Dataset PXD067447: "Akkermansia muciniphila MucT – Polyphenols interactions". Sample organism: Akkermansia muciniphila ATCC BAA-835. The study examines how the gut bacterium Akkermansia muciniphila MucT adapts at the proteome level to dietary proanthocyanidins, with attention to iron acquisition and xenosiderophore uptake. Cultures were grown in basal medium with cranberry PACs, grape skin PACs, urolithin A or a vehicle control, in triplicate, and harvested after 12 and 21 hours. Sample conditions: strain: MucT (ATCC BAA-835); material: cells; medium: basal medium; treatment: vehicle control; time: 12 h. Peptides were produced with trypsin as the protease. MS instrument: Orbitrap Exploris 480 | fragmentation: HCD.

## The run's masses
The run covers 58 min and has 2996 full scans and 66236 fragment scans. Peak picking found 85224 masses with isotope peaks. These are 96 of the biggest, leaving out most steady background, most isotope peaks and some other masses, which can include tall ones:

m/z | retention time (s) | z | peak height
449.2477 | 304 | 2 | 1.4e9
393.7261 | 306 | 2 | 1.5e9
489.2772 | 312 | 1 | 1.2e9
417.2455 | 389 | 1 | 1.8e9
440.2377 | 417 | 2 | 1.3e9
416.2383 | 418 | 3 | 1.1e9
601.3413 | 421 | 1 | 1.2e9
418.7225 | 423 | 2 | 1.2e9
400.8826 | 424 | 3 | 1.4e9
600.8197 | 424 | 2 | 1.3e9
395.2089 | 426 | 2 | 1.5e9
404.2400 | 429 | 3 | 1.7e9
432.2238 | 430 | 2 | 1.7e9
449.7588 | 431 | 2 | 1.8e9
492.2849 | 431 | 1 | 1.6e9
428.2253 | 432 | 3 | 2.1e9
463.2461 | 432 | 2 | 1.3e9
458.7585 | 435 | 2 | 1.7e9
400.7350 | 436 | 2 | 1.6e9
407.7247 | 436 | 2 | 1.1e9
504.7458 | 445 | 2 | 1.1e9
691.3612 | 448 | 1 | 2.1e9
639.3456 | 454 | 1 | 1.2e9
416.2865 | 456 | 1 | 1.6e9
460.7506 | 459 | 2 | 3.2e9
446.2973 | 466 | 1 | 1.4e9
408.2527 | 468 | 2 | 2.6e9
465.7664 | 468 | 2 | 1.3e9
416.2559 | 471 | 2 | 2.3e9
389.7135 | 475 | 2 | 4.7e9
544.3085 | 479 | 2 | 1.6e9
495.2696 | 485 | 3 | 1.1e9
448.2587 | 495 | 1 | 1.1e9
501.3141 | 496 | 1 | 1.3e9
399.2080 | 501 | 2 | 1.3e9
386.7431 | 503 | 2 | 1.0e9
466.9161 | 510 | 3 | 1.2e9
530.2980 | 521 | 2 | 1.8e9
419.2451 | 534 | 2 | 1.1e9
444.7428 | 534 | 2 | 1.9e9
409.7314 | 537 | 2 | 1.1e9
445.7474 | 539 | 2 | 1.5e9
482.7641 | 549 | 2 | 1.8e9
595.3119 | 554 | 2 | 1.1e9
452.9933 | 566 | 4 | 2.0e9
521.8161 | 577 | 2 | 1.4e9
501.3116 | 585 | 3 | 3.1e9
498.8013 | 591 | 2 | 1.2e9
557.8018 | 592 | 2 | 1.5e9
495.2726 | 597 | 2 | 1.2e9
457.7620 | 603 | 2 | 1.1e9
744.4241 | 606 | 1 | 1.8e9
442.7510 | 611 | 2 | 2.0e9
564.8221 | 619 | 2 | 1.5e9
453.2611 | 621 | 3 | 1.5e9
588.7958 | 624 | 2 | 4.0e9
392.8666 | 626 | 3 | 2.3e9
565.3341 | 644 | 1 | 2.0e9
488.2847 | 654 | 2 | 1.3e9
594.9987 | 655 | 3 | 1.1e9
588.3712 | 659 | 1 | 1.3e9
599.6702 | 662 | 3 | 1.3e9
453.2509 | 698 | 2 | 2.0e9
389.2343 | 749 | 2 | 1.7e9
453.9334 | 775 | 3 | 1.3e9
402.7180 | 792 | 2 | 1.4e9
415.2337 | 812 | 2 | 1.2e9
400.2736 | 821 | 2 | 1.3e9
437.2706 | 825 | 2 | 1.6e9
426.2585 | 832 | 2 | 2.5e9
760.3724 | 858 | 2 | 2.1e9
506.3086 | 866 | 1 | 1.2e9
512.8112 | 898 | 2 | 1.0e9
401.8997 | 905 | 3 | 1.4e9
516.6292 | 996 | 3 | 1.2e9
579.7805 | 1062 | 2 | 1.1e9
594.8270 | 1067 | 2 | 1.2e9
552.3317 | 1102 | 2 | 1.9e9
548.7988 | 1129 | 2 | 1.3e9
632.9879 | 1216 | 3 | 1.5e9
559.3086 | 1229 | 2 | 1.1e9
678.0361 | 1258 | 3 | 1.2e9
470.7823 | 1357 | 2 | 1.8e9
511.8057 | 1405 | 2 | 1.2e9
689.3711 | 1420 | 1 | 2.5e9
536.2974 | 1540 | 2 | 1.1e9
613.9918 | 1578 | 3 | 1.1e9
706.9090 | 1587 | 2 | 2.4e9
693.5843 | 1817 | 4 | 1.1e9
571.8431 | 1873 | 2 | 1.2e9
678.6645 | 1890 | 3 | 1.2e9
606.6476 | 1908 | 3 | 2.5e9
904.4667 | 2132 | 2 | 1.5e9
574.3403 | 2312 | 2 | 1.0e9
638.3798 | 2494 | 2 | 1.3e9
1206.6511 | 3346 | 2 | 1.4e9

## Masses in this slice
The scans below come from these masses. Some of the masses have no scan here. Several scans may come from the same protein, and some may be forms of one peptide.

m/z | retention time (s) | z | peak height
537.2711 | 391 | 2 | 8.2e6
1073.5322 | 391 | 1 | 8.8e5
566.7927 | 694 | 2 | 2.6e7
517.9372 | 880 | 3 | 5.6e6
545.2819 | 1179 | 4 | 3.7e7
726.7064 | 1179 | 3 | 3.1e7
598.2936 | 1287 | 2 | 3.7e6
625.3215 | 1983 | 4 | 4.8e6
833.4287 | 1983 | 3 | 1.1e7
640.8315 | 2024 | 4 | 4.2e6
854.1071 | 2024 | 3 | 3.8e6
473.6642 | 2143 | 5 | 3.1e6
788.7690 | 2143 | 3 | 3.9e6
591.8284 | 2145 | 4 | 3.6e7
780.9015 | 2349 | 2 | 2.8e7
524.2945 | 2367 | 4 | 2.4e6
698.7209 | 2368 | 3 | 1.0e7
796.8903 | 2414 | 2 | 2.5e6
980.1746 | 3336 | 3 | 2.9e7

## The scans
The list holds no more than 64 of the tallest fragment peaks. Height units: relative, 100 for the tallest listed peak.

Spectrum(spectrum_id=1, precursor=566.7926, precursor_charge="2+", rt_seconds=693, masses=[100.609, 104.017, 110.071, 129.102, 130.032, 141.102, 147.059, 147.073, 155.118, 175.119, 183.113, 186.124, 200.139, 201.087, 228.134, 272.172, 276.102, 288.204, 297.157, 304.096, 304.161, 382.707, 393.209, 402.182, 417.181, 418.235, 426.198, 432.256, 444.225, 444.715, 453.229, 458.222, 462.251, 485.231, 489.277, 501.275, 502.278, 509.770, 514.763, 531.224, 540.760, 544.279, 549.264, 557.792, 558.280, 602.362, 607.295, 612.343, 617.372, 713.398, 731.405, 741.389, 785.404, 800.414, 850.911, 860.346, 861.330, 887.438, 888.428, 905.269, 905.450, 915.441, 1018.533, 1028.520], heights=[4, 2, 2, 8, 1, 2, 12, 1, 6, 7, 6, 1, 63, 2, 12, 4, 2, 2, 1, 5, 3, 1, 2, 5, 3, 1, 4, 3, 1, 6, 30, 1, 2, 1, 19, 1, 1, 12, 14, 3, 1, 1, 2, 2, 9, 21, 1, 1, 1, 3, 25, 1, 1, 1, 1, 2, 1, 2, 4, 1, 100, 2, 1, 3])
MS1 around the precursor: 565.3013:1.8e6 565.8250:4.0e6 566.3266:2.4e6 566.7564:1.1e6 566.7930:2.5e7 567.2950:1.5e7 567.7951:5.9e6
Proposed peptides:
* NIC[+71.0371]EIGKER [90%]
From: site-specific DNA-methyltransferase (adenine-specific) (Amuc_1521, B2ULF5)
Ions assigned: 905.450 [y7] | 200.139 [a2] | 453.229 [y7^2] | 731.405 [y6] | 602.362 [y5] | 489.277 [y4] | 509.770 [y8^2] | 228.134 [b2] | 558.280 [prec-NH3^2] | 175.119 [y1] | 444.715 [y7-NH3^2] | 304.096 [C[+71.0371]E internal] | 402.182 [b3] | 888.428 [y7-NH3] | 304.161 [y2] | 531.224 [b4] | 417.181 [IC[+71.0371]E internal] | 713.398 [y6-H2O] | 432.256 [y3] | 557.792 [prec-H2O^2] | 887.438 [y7-H2O] | 276.102 [C[+71.0371]E-CO internal] | 1018.533 [y8] | 186.124 [GK internal] | 444.225 [y7-H2O^2]

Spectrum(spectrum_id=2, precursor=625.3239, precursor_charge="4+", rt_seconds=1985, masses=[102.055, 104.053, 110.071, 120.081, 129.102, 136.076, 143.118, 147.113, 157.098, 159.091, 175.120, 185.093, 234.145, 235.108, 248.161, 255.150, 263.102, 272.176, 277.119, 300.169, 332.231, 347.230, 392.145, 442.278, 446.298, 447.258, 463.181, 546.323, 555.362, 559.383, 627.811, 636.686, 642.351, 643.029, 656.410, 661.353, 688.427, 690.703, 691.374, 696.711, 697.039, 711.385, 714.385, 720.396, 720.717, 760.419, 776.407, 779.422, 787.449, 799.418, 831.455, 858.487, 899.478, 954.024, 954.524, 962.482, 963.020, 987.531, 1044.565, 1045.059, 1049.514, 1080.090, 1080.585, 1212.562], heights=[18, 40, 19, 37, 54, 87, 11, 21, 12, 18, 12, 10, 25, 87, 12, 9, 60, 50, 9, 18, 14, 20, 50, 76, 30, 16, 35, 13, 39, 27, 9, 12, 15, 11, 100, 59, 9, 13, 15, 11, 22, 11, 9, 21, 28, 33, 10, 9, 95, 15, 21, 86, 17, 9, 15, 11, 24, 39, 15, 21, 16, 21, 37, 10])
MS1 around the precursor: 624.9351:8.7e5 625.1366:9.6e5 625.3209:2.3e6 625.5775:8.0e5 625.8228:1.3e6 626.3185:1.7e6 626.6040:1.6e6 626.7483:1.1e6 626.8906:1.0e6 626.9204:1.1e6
Proposed peptides:
* WIWSKDKFDAAYANNEIVISK [90%]
From: site-specific DNA-methyltransferase (adenine-specific) (Amuc_1521, B2ULF5)
Ions assigned: 136.076 [immonium Y] | 129.102 [y1-H2O] | 272.176 [a2] | 120.081 [immonium F] | 446.298 [y4] | 559.383 [y5] | 234.145 [y2] | 147.113 [y1] | 347.230 [y3] | 159.091 [immonium W] | 300.169 [b2] | 102.055 [immonium E] | 899.478 [y8-NH3] | 688.427 [y6]
Probable co-eluting peptide: SPESLKEFLKNRPSPLTYAMAVDVDGKK, charge 5, m/z 624.94; its peaks: 185.093 [b2] | 332.231 [y3] | 447.258 [y4] | 546.323 [y5] | 642.351 [b6] | 661.353 [y6] | 760.419 [y7] | 831.455 [y8]

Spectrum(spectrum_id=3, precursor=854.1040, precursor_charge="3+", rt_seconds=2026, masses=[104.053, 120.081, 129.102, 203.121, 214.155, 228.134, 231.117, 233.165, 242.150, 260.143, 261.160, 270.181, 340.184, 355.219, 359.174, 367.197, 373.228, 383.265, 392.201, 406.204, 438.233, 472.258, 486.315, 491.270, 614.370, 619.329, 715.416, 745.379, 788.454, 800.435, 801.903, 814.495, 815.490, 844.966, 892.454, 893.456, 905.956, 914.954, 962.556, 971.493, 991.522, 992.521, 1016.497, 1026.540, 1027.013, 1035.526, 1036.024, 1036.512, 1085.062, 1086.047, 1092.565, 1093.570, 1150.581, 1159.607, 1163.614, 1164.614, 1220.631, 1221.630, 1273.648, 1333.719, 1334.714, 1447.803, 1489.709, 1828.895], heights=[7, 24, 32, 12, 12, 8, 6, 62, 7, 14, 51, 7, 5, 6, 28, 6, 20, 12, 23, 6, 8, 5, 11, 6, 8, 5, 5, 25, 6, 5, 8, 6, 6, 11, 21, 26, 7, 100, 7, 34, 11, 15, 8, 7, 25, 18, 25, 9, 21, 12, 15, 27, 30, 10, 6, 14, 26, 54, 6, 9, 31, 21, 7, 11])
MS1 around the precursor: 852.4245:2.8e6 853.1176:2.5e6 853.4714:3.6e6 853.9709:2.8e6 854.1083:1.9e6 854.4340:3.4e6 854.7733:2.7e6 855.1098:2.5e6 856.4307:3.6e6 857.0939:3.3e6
Proposed peptides:
* FIMVQLPELTDEKSEAYKAGYK [99%]
From: site-specific DNA-methyltransferase (adenine-specific) (Amuc_1521, B2ULF5)
Ions assigned: 914.954 [y16^2] | 233.165 [a2] | 261.160 [b2] | 971.493 [y17^2] | 129.102 [y1-H2O] | 1150.581 [y20^2] | 359.174 [MVQ internal] | 1036.024 [y18^2 13C] | 1027.013 [y18-NH3^2] | 120.081 [immonium F] | 392.201 [b3] | 1085.062 [y19^2] | 1035.526 [y18^2] | 203.121 [MV-CO internal] | 214.155 [QL-CO internal] | 1828.895 [y16] | 1016.497 [y9] | 228.134 [VQ internal] | 801.903 [y14^2] | 438.233 [y4] | 905.956 [y16-H2O^2] | 242.150 [QL internal] | 1489.709 [y13] | 104.053 [immonium M] | 231.117 [MV internal] | 491.270 [b4] | 367.197 [y3] | 1273.648 [y11] | 800.435 [y7] | 472.258 [IMVQ internal] | 340.184 [LPE internal] | 619.329 [b5]
Probable co-eluting peptide: MKLLGATVFPIESGSR, charge 2, m/z 853.46; its peaks: 260.143 [b2] | 373.228 [b3] | 406.204 [y4] | 486.315 [b4] | 614.370 [b6] | 715.416 [b7] | 892.454 [y8] | 991.522 [y9] | 1092.565 [y10] | 1163.614 [y11] | 1220.631 [y12] | 1333.719 [y13]

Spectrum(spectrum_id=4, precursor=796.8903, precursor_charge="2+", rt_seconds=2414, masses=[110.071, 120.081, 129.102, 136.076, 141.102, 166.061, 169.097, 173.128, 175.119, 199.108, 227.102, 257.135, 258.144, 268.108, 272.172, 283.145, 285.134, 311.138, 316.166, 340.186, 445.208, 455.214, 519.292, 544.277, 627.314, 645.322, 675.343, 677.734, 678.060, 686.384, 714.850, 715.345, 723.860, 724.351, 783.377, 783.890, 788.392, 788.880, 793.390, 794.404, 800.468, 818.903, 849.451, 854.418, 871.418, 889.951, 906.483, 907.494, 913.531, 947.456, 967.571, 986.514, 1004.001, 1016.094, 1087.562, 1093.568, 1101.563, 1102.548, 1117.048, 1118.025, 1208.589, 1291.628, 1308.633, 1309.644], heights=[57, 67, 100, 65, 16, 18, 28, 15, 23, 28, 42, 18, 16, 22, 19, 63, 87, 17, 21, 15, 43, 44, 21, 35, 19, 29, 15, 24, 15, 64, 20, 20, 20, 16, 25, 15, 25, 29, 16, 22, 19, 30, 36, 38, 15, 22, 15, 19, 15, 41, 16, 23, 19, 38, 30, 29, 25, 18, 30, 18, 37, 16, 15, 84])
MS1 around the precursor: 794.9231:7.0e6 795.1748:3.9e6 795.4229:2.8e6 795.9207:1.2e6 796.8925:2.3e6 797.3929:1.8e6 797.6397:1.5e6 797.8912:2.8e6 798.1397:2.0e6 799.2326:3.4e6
Proposed peptides:
* FHTDWLNMIYPR [90%]
From: site-specific DNA-methyltransferase (adenine-specific) (Amuc_1521, B2ULF5)
Ions assigned: 285.134 [b2] | 120.081 [immonium F] | 136.076 [immonium Y] | 110.071 [immonium H] | 175.119 [y1] | 715.345 [y11-NH3^2 13C] | 714.850 [y11-NH3^2] | 272.172 [y2] | 257.135 [a2] | 1291.628 [y10-NH3] | 793.390 [y6] | 1308.633 [y10] | 906.483 [y7]

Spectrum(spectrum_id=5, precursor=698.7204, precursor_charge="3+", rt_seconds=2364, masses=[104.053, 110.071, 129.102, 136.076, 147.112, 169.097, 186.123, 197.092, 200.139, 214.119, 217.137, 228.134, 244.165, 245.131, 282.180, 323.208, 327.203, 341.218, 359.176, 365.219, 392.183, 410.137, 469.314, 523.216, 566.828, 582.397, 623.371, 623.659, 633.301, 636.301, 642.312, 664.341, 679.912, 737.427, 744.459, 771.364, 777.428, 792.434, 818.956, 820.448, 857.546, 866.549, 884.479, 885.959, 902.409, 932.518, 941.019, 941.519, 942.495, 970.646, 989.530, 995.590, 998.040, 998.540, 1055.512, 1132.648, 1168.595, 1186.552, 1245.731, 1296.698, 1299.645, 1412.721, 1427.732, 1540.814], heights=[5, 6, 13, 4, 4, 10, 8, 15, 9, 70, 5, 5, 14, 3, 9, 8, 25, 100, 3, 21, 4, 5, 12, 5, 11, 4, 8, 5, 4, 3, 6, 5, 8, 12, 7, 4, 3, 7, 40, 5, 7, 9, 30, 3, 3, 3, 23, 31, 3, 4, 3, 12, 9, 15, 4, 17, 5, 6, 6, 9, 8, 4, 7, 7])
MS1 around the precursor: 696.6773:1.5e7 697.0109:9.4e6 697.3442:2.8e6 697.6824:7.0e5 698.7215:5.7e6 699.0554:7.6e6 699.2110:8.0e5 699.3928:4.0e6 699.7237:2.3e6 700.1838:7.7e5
Proposed peptides:
* VNLMYDILHEGNIIKPPK [99%]
From: site-specific DNA-methyltransferase (adenine-specific) (Amuc_1521, B2ULF5)
Ions assigned: 341.218 [y3] | 214.119 [b2] | 818.956 [y14^2] | 941.519 [y16^2 13C] | 884.479 [y15^2] | 327.203 [b3] | 941.019 [y16^2] | 1132.648 [y10] | 197.092 [b2-NH3] | 998.540 [y17^2 13C] | 244.165 [y2] | 129.102 [y1-H2O] | 469.314 [y4] | 995.590 [y9] | 737.427 [y13^2] | 566.828 [y10^2] | 866.549 [y8] | 998.040 [y17^2] | 200.139 [NL-CO internal] | 186.123 [a2] | 323.208 [y3-H2O] | 623.371 [y11^2] | 679.912 [y12^2] | 1245.731 [y11] | 110.071 [immonium H] | 228.134 [NL internal] | 217.137 [LM-CO internal] | 104.053 [immonium M] | 410.137 [MYD internal] | 582.397 [y5] | 147.112 [y1] | 136.076 [immonium Y] | 392.183 [YDI internal] | 359.176 [NLM internal] | 245.131 [LM internal] | 989.530 [y17-NH3^2]

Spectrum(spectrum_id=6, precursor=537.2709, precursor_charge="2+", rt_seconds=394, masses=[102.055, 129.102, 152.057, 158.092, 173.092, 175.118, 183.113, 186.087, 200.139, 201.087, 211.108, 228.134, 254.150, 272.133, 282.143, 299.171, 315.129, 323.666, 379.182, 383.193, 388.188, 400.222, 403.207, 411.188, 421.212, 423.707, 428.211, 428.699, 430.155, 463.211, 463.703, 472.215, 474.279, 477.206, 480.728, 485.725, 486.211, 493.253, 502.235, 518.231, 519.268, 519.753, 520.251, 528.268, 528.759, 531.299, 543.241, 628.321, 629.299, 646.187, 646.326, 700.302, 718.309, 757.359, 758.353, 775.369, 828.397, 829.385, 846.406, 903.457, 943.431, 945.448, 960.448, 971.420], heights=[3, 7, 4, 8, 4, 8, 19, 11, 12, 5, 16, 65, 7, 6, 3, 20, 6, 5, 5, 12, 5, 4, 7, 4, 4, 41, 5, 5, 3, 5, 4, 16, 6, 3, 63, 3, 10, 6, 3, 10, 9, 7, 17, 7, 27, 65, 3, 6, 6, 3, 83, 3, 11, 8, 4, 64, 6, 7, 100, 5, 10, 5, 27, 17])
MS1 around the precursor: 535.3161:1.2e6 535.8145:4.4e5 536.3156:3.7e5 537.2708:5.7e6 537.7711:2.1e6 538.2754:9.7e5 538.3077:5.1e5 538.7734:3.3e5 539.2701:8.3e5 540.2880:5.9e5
Proposed peptides:
* LNAEDGGNRK [99%]
From: site-specific DNA-methyltransferase (adenine-specific) (Amuc_1521, B2ULF5)
Ions assigned: 846.406 [y8] | 646.326 [y6] | 531.299 [y5] | 228.134 [b2] | 775.369 [y7] | 480.728 [y9^2] | 423.707 [y8^2] | 528.759 [prec-NH3^2] | 960.448 [y9] | 299.171 [b3] | 472.215 [y9-NH3^2] | 211.108 [b2-NH3] | 200.139 [a2] | 186.087 [NA internal] | 757.359 [y7-H2O] | 158.092 [NA-CO internal] | 129.102 [y1-H2O] | 829.385 [y8-NH3] | 528.268 [prec-H2O^2] | 629.299 [y6-NH3] | 828.397 [y8-H2O] | 628.321 [y6-H2O] | 474.279 [y4] | 315.129 [NAE internal] | 388.188 [y7^2] | 323.666 [y6^2] | 201.087 [AE internal] | 379.182 [y7-H2O^2] | 428.211 [b4] | 411.188 [b4-NH3] | 400.222 [a4] | 173.092 [AE-CO internal] | 282.143 [b3-NH3] | 102.055 [immonium E] | 430.155 [NAED internal] | 543.241 [b5]

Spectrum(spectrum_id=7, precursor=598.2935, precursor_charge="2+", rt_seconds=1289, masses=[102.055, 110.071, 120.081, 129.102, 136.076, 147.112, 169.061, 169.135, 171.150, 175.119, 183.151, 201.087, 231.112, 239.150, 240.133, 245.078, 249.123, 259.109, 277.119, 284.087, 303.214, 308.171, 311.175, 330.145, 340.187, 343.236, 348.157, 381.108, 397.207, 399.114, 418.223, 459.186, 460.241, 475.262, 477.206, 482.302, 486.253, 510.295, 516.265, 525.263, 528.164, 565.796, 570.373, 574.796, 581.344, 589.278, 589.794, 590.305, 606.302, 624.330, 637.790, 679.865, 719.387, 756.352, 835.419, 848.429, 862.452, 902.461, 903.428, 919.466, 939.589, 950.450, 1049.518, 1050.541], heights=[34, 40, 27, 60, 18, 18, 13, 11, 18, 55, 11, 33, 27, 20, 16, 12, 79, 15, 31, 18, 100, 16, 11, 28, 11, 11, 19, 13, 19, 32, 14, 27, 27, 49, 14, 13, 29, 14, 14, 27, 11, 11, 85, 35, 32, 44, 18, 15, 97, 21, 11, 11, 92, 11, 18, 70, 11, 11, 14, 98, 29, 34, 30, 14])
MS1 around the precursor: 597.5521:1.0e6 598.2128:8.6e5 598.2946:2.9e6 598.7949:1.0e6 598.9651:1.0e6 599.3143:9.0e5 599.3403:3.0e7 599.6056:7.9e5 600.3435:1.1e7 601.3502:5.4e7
Proposed peptides:
* EFAELMGDKR [99%]
From: site-specific DNA-methyltransferase (adenine-specific) (Amuc_1521, B2ULF5)
Ions assigned: 303.214 [y2] | 919.466 [y8] | 606.302 [y5] | 719.387 [y6] | 249.123 [a2] | 848.429 [y7] | 175.119 [y1] | 475.262 [y4] | 102.055 [a1] | 201.087 [AE internal] | 277.119 [b2] | 330.145 [b3-H2O] | 460.241 [y8^2] | 459.186 [b4-H2O] | 525.263 [y9-NH3^2] | 120.081 [immonium F] | 348.157 [b3] | 259.109 [b2-H2O]

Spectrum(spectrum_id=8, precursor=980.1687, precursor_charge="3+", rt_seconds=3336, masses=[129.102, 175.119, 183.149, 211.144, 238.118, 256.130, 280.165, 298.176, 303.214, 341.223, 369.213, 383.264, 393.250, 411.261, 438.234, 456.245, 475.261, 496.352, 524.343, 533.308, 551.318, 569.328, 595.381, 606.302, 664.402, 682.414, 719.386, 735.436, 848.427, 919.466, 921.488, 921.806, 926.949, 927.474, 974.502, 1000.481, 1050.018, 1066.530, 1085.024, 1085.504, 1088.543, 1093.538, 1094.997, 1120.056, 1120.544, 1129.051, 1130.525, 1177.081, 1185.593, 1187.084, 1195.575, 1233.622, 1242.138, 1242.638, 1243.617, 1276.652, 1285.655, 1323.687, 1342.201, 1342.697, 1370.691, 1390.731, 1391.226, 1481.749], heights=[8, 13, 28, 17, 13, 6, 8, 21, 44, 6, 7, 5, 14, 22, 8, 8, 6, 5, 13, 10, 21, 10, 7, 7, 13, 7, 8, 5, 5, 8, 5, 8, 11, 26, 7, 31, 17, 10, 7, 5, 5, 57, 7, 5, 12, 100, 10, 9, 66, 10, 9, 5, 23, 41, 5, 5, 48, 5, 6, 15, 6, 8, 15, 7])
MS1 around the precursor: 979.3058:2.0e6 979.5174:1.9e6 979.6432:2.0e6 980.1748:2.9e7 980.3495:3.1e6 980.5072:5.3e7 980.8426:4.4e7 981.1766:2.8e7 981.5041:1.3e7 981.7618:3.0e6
Compared with scan 7, the neutral mass is about 1742.91 Da heavier. Recurring here: scan 7's y1, y2, y4, y5, y6, y7 and y8.
Proposed peptides:
* GTPLSLIASVFNQEGTKEFAELMGDKR [99%]
From: site-specific DNA-methyltransferase (adenine-specific) (Amuc_1521, B2ULF5)
Ions assigned: 1129.051 [y20^2] | 1185.593 [y21^2] | 1093.538 [y19^2] | 1285.655 [y23^2] | 303.214 [y2] | 1242.638 [y22^2 13C] | 1000.481 [y17^2] | 183.149 [PL-CO internal] | 1242.138 [y22^2] | 411.261 [PLSL internal] | 551.318 [b6-H2O] | 298.176 [PLS internal] | 1050.018 [y18^2] | 211.144 [PL internal] | 1391.226 [y25^2 13C] | 1342.697 [y24^2 13C] | 524.343 [PLSLI internal] | 175.119 [y1] | 238.118 [b3-H2O] | 664.402 [b7-H2O] | 1120.544 [y20-NH3^2] | 926.949 [y16^2] | 569.328 [b6] | 1066.530 [y9] | 1195.575 [y10] | 1177.081 [y21-NH3^2] | 719.386 [y6] | 438.234 [b5-H2O] | 280.165 [PLS-H2O internal] | 456.245 [b5] | 1390.731 [y25^2] | 919.466 [y8] | 682.414 [b7] | 369.213 [b4] | 1481.749 [y13] | 595.381 [PLSLIA internal] | 606.302 [y5] | 974.502 [prec-NH3^3] | 1085.024 [y19-NH3^2] | 475.261 [y4] | 1342.201 [y24^2] | 256.130 [b3] | 735.436 [b8-H2O] | 848.427 [y7] | 1323.687 [y11] | 1120.056 [y20-H2O^2] | 1233.622 [y22-NH3^2] | 1276.652 [y23-H2O^2]

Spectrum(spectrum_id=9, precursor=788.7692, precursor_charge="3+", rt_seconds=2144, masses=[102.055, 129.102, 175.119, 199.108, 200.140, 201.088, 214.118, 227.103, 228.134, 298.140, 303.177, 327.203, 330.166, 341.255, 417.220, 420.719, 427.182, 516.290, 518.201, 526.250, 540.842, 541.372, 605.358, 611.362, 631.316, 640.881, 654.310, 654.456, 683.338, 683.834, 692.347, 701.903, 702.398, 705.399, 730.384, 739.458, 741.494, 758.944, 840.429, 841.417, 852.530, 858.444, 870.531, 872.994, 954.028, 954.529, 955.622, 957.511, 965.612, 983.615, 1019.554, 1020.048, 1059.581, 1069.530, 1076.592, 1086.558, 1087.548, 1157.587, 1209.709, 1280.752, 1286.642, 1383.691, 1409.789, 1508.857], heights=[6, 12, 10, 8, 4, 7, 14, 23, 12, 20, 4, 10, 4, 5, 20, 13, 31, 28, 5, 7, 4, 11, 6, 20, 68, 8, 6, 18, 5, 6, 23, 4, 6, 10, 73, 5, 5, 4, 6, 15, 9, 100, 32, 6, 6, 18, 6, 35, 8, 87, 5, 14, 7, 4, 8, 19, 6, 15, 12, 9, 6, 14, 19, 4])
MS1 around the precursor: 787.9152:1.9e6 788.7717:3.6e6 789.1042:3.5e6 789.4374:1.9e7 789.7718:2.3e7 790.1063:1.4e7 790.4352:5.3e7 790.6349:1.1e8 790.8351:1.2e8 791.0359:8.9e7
Compared with scan 5, this peptide measures about 270.15 Da heavier. Recurring here: that scan's b2 and b3. Moved by the same mass, divided by the ion's charge: scan 5's y3 to 611.362 (y6 here), y4 to 739.458 (y7 here), y10^2 to 701.903 (y13^2 here), y14^2 to 954.028 (y17^2 here), y15^2 to 1019.554 (y18^2 here).
Proposed peptides:
* VNLMYDILHEGNIIKPPKGGR [90%]
From: site-specific DNA-methyltransferase (adenine-specific) (Amuc_1521, B2ULF5)
Ions assigned: 611.362 [y6] | 214.118 [b2] | 327.203 [b3] | 175.119 [y1] | 102.055 [immonium E] | 954.028 [y17^2] | 702.398 [y13^2 13C] | 1019.554 [y18^2] | 739.458 [y7] | 701.903 [y13^2]

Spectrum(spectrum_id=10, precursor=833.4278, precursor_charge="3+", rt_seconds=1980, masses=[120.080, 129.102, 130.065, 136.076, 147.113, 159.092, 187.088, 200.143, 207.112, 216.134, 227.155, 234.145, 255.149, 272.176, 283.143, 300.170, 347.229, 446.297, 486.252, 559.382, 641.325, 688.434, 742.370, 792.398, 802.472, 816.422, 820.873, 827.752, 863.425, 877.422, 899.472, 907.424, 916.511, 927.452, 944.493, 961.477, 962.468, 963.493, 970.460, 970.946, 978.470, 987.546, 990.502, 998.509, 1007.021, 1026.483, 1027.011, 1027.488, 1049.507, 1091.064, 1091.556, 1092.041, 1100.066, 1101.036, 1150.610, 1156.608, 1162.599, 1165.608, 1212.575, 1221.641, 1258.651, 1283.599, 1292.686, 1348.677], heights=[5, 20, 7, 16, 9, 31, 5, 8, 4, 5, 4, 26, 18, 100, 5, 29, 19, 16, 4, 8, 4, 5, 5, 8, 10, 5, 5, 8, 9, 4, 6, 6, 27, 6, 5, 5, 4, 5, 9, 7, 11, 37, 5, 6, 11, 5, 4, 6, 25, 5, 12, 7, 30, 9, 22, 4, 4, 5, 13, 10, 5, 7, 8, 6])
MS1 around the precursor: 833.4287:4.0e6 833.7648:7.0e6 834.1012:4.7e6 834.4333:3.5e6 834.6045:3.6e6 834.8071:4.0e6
The same neutral mass as scan 2, in a different charge state and at about the same time. Recurring here: scan 2's b2, y1, y2, y3, y4, y5 and y6.
Proposed peptides:
* WIWSKDKFDAAYANNEIVISK [99%]
From: site-specific DNA-methyltransferase (adenine-specific) (Amuc_1521, B2ULF5)
Ions assigned: 272.176 [a2] | 987.546 [y9] | 159.092 [immonium W] | 1100.066 [y19^2] | 300.170 [b2] | 916.511 [y8] | 234.145 [y2] | 1150.610 [y10] | 129.102 [y1-H2O] | 347.229 [y3] | 446.297 [y4] | 136.076 [immonium Y] | 1091.556 [b8] | 1007.021 [y18^2] | 802.472 [y7] | 1221.641 [y11] | 970.460 [b16^2] | 147.113 [y1] | 827.752 [prec-NH3^3] | 559.382 [y5] | 1292.686 [y12] | 998.509 [y18-NH3^2] | 1348.677 [b11] | 899.472 [y16^2] | 688.434 [y6] | 963.493 [y17^2] | 1091.064 [y19-H2O^2] | 216.134 [y2-H2O] | 944.493 [b7] | 120.080 [immonium F] | 1027.011 [b17^2] | 1156.608 [y20^2] | 486.252 [b3]

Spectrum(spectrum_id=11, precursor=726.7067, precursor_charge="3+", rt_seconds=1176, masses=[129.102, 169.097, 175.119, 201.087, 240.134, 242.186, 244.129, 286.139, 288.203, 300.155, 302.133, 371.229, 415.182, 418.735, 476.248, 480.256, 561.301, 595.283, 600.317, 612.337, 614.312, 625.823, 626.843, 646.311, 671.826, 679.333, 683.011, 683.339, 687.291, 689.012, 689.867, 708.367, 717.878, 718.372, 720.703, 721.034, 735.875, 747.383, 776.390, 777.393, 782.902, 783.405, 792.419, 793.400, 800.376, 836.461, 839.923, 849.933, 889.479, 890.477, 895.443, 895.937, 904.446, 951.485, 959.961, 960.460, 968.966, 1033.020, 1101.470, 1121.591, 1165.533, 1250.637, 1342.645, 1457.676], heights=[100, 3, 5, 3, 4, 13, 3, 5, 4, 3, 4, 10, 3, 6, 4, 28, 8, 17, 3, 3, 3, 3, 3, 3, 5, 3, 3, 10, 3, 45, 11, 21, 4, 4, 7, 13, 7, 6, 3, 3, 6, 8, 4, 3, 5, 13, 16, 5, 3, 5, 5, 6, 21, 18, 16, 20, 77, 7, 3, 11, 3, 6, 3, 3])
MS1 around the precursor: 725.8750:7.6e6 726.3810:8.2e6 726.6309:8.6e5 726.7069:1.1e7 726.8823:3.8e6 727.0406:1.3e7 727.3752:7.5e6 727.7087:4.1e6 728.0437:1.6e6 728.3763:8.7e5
Proposed peptides:
* IKEENADKEGIDKLDTGFR [99%]
From: site-specific DNA-methyltransferase (adenine-specific) (Amuc_1521, B2ULF5)
Ions assigned: 968.966 [y17^2] | 689.012 [y18^3] | 480.256 [y4] | 904.446 [y16^2] | 708.367 [y6] | 960.460 [y17-NH3^2] | 951.485 [y8] | 595.283 [y5] | 959.961 [y17-H2O^2] | 839.923 [y15^2] | 836.461 [y7] | 242.186 [b2] | 721.034 [prec-NH3^3] | 689.867 [y12^2] | 1121.591 [y10] | 371.229 [b3] | 561.301 [y10^2] | 783.405 [b14-H2O^2] | 1033.020 [y18^2] | 720.703 [prec-H2O^3] | 735.875 [b13^2] | 782.902 [y14^2] | 1250.637 [y11] | 418.735 [y7^2] | 895.937 [y16-NH3^2] | 747.383 [y13^2] | 175.119 [y1] | 849.933 [b15^2] | 800.376 [b7] | 286.139 [GID internal] | 895.443 [y16-H2O^2] | 671.826 [b12^2] | 476.248 [y8^2] | 792.419 [b14^2] | 646.311 [y17^3] | 415.182 [EGID internal] | 614.312 [b5] | 1342.645 [b12] | 625.823 [y11^2] | 300.155 [EGI internal] | 244.129 [DK internal]

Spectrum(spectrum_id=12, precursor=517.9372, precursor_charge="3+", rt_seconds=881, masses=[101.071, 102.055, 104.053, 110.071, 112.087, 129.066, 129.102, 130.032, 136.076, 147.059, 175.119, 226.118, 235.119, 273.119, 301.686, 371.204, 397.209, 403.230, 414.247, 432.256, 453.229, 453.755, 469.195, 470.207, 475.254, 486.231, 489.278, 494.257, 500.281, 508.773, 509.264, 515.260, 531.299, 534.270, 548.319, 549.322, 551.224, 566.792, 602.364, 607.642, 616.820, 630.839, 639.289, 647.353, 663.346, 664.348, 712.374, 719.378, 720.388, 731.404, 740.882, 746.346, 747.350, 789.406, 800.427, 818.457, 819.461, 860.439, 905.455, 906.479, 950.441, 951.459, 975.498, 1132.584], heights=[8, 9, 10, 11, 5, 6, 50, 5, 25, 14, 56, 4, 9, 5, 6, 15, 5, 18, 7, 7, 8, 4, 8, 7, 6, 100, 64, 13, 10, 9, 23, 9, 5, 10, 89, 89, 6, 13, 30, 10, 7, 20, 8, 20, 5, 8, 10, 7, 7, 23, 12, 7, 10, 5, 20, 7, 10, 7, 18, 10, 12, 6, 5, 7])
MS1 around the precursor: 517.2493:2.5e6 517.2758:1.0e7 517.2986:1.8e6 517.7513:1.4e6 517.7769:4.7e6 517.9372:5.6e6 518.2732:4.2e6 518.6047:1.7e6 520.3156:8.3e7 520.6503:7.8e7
Relative to scan 1, the neutral mass is about 419.22 Da heavier. The peaks in common include that scan's y1, y3, y4, y5, y6, y7 and y7^2. Shifted by that mass: that scan's b2 to 647.353 (b6 here), b4 to 950.441 (b8 here).
Proposed peptides:
* AGYKNIC[+71.0371]EIGKER [90%]
From: site-specific DNA-methyltransferase (adenine-specific) (Amuc_1521, B2ULF5)
Ions assigned: 489.278 [y4] | 175.119 [y1] | 602.364 [y5] | 136.076 [immonium Y] | 731.404 [y6] | 630.839 [y10^2] | 647.353 [b6] | 905.455 [y7] | 494.257 [y12^3] | 566.792 [y9^2] | 950.441 [b8] | 740.882 [y12^2] | 712.374 [y11^2] | 534.270 [b5] | 102.055 [immonium E] | 453.229 [y7^2] | 101.071 [a2] | 414.247 [y3-H2O] | 432.256 [y3] | 1132.584 [y9] | 129.066 [b2] | 475.254 [y11^3] | 301.686 [y5^2] | 112.087 [immonium R-NH3]

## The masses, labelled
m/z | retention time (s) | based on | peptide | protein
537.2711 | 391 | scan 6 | LNAEDGGNRK | site-specific DNA-methyltransferase (adenine-specific) (B2ULF5)
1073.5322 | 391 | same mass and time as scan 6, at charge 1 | LNAEDGGNRK | site-specific DNA-methyltransferase (adenine-specific) (B2ULF5)
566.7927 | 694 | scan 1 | NIC[+71.0371]EIGKER | site-specific DNA-methyltransferase (adenine-specific) (B2ULF5)
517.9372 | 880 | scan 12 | AGYKNIC[+71.0371]EIGKER | site-specific DNA-methyltransferase (adenine-specific) (B2ULF5)
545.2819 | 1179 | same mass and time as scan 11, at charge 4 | IKEENADKEGIDKLDTGFR | site-specific DNA-methyltransferase (adenine-specific) (B2ULF5)
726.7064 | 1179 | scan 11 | IKEENADKEGIDKLDTGFR | site-specific DNA-methyltransferase (adenine-specific) (B2ULF5)
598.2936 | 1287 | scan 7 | EFAELMGDKR | site-specific DNA-methyltransferase (adenine-specific) (B2ULF5)
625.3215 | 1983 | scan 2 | WIWSKDKFDAAYANNEIVISK | site-specific DNA-methyltransferase (adenine-specific) (B2ULF5)
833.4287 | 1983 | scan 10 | WIWSKDKFDAAYANNEIVISK | site-specific DNA-methyltransferase (adenine-specific) (B2ULF5)
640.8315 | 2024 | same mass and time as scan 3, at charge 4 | FIMVQLPELTDEKSEAYKAGYK | site-specific DNA-methyltransferase (adenine-specific) (B2ULF5)
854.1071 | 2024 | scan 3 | FIMVQLPELTDEKSEAYKAGYK | site-specific DNA-methyltransferase (adenine-specific) (B2ULF5)
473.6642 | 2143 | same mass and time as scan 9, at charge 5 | VNLMYDILHEGNIIKPPKGGR | site-specific DNA-methyltransferase (adenine-specific) (B2ULF5)
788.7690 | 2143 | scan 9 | VNLMYDILHEGNIIKPPKGGR | site-specific DNA-methyltransferase (adenine-specific) (B2ULF5)
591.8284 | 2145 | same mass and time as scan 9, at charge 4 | VNLMYDILHEGNIIKPPKGGR | site-specific DNA-methyltransferase (adenine-specific) (B2ULF5)
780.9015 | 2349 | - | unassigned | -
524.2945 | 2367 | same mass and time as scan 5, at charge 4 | VNLMYDILHEGNIIKPPK | site-specific DNA-methyltransferase (adenine-specific) (B2ULF5)
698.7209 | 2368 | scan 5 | VNLMYDILHEGNIIKPPK | site-specific DNA-methyltransferase (adenine-specific) (B2ULF5)
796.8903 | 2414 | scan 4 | FHTDWLNMIYPR | site-specific DNA-methyltransferase (adenine-specific) (B2ULF5)
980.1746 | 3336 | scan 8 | GTPLSLIASVFNQEGTKEFAELMGDKR | site-specific DNA-methyltransferase (adenine-specific) (B2ULF5)

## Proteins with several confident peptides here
- Scans 1, 2, 3, 4, 5, 6, 7, 8, 9, 10, 11 and 12: 11 peptides of site-specific DNA-methyltransferase (adenine-specific) (Amuc_1521, B2ULF5). These scans cover residues 177-188, 303-344, 367-393, 438-478 and 486-504 of its 632 residues.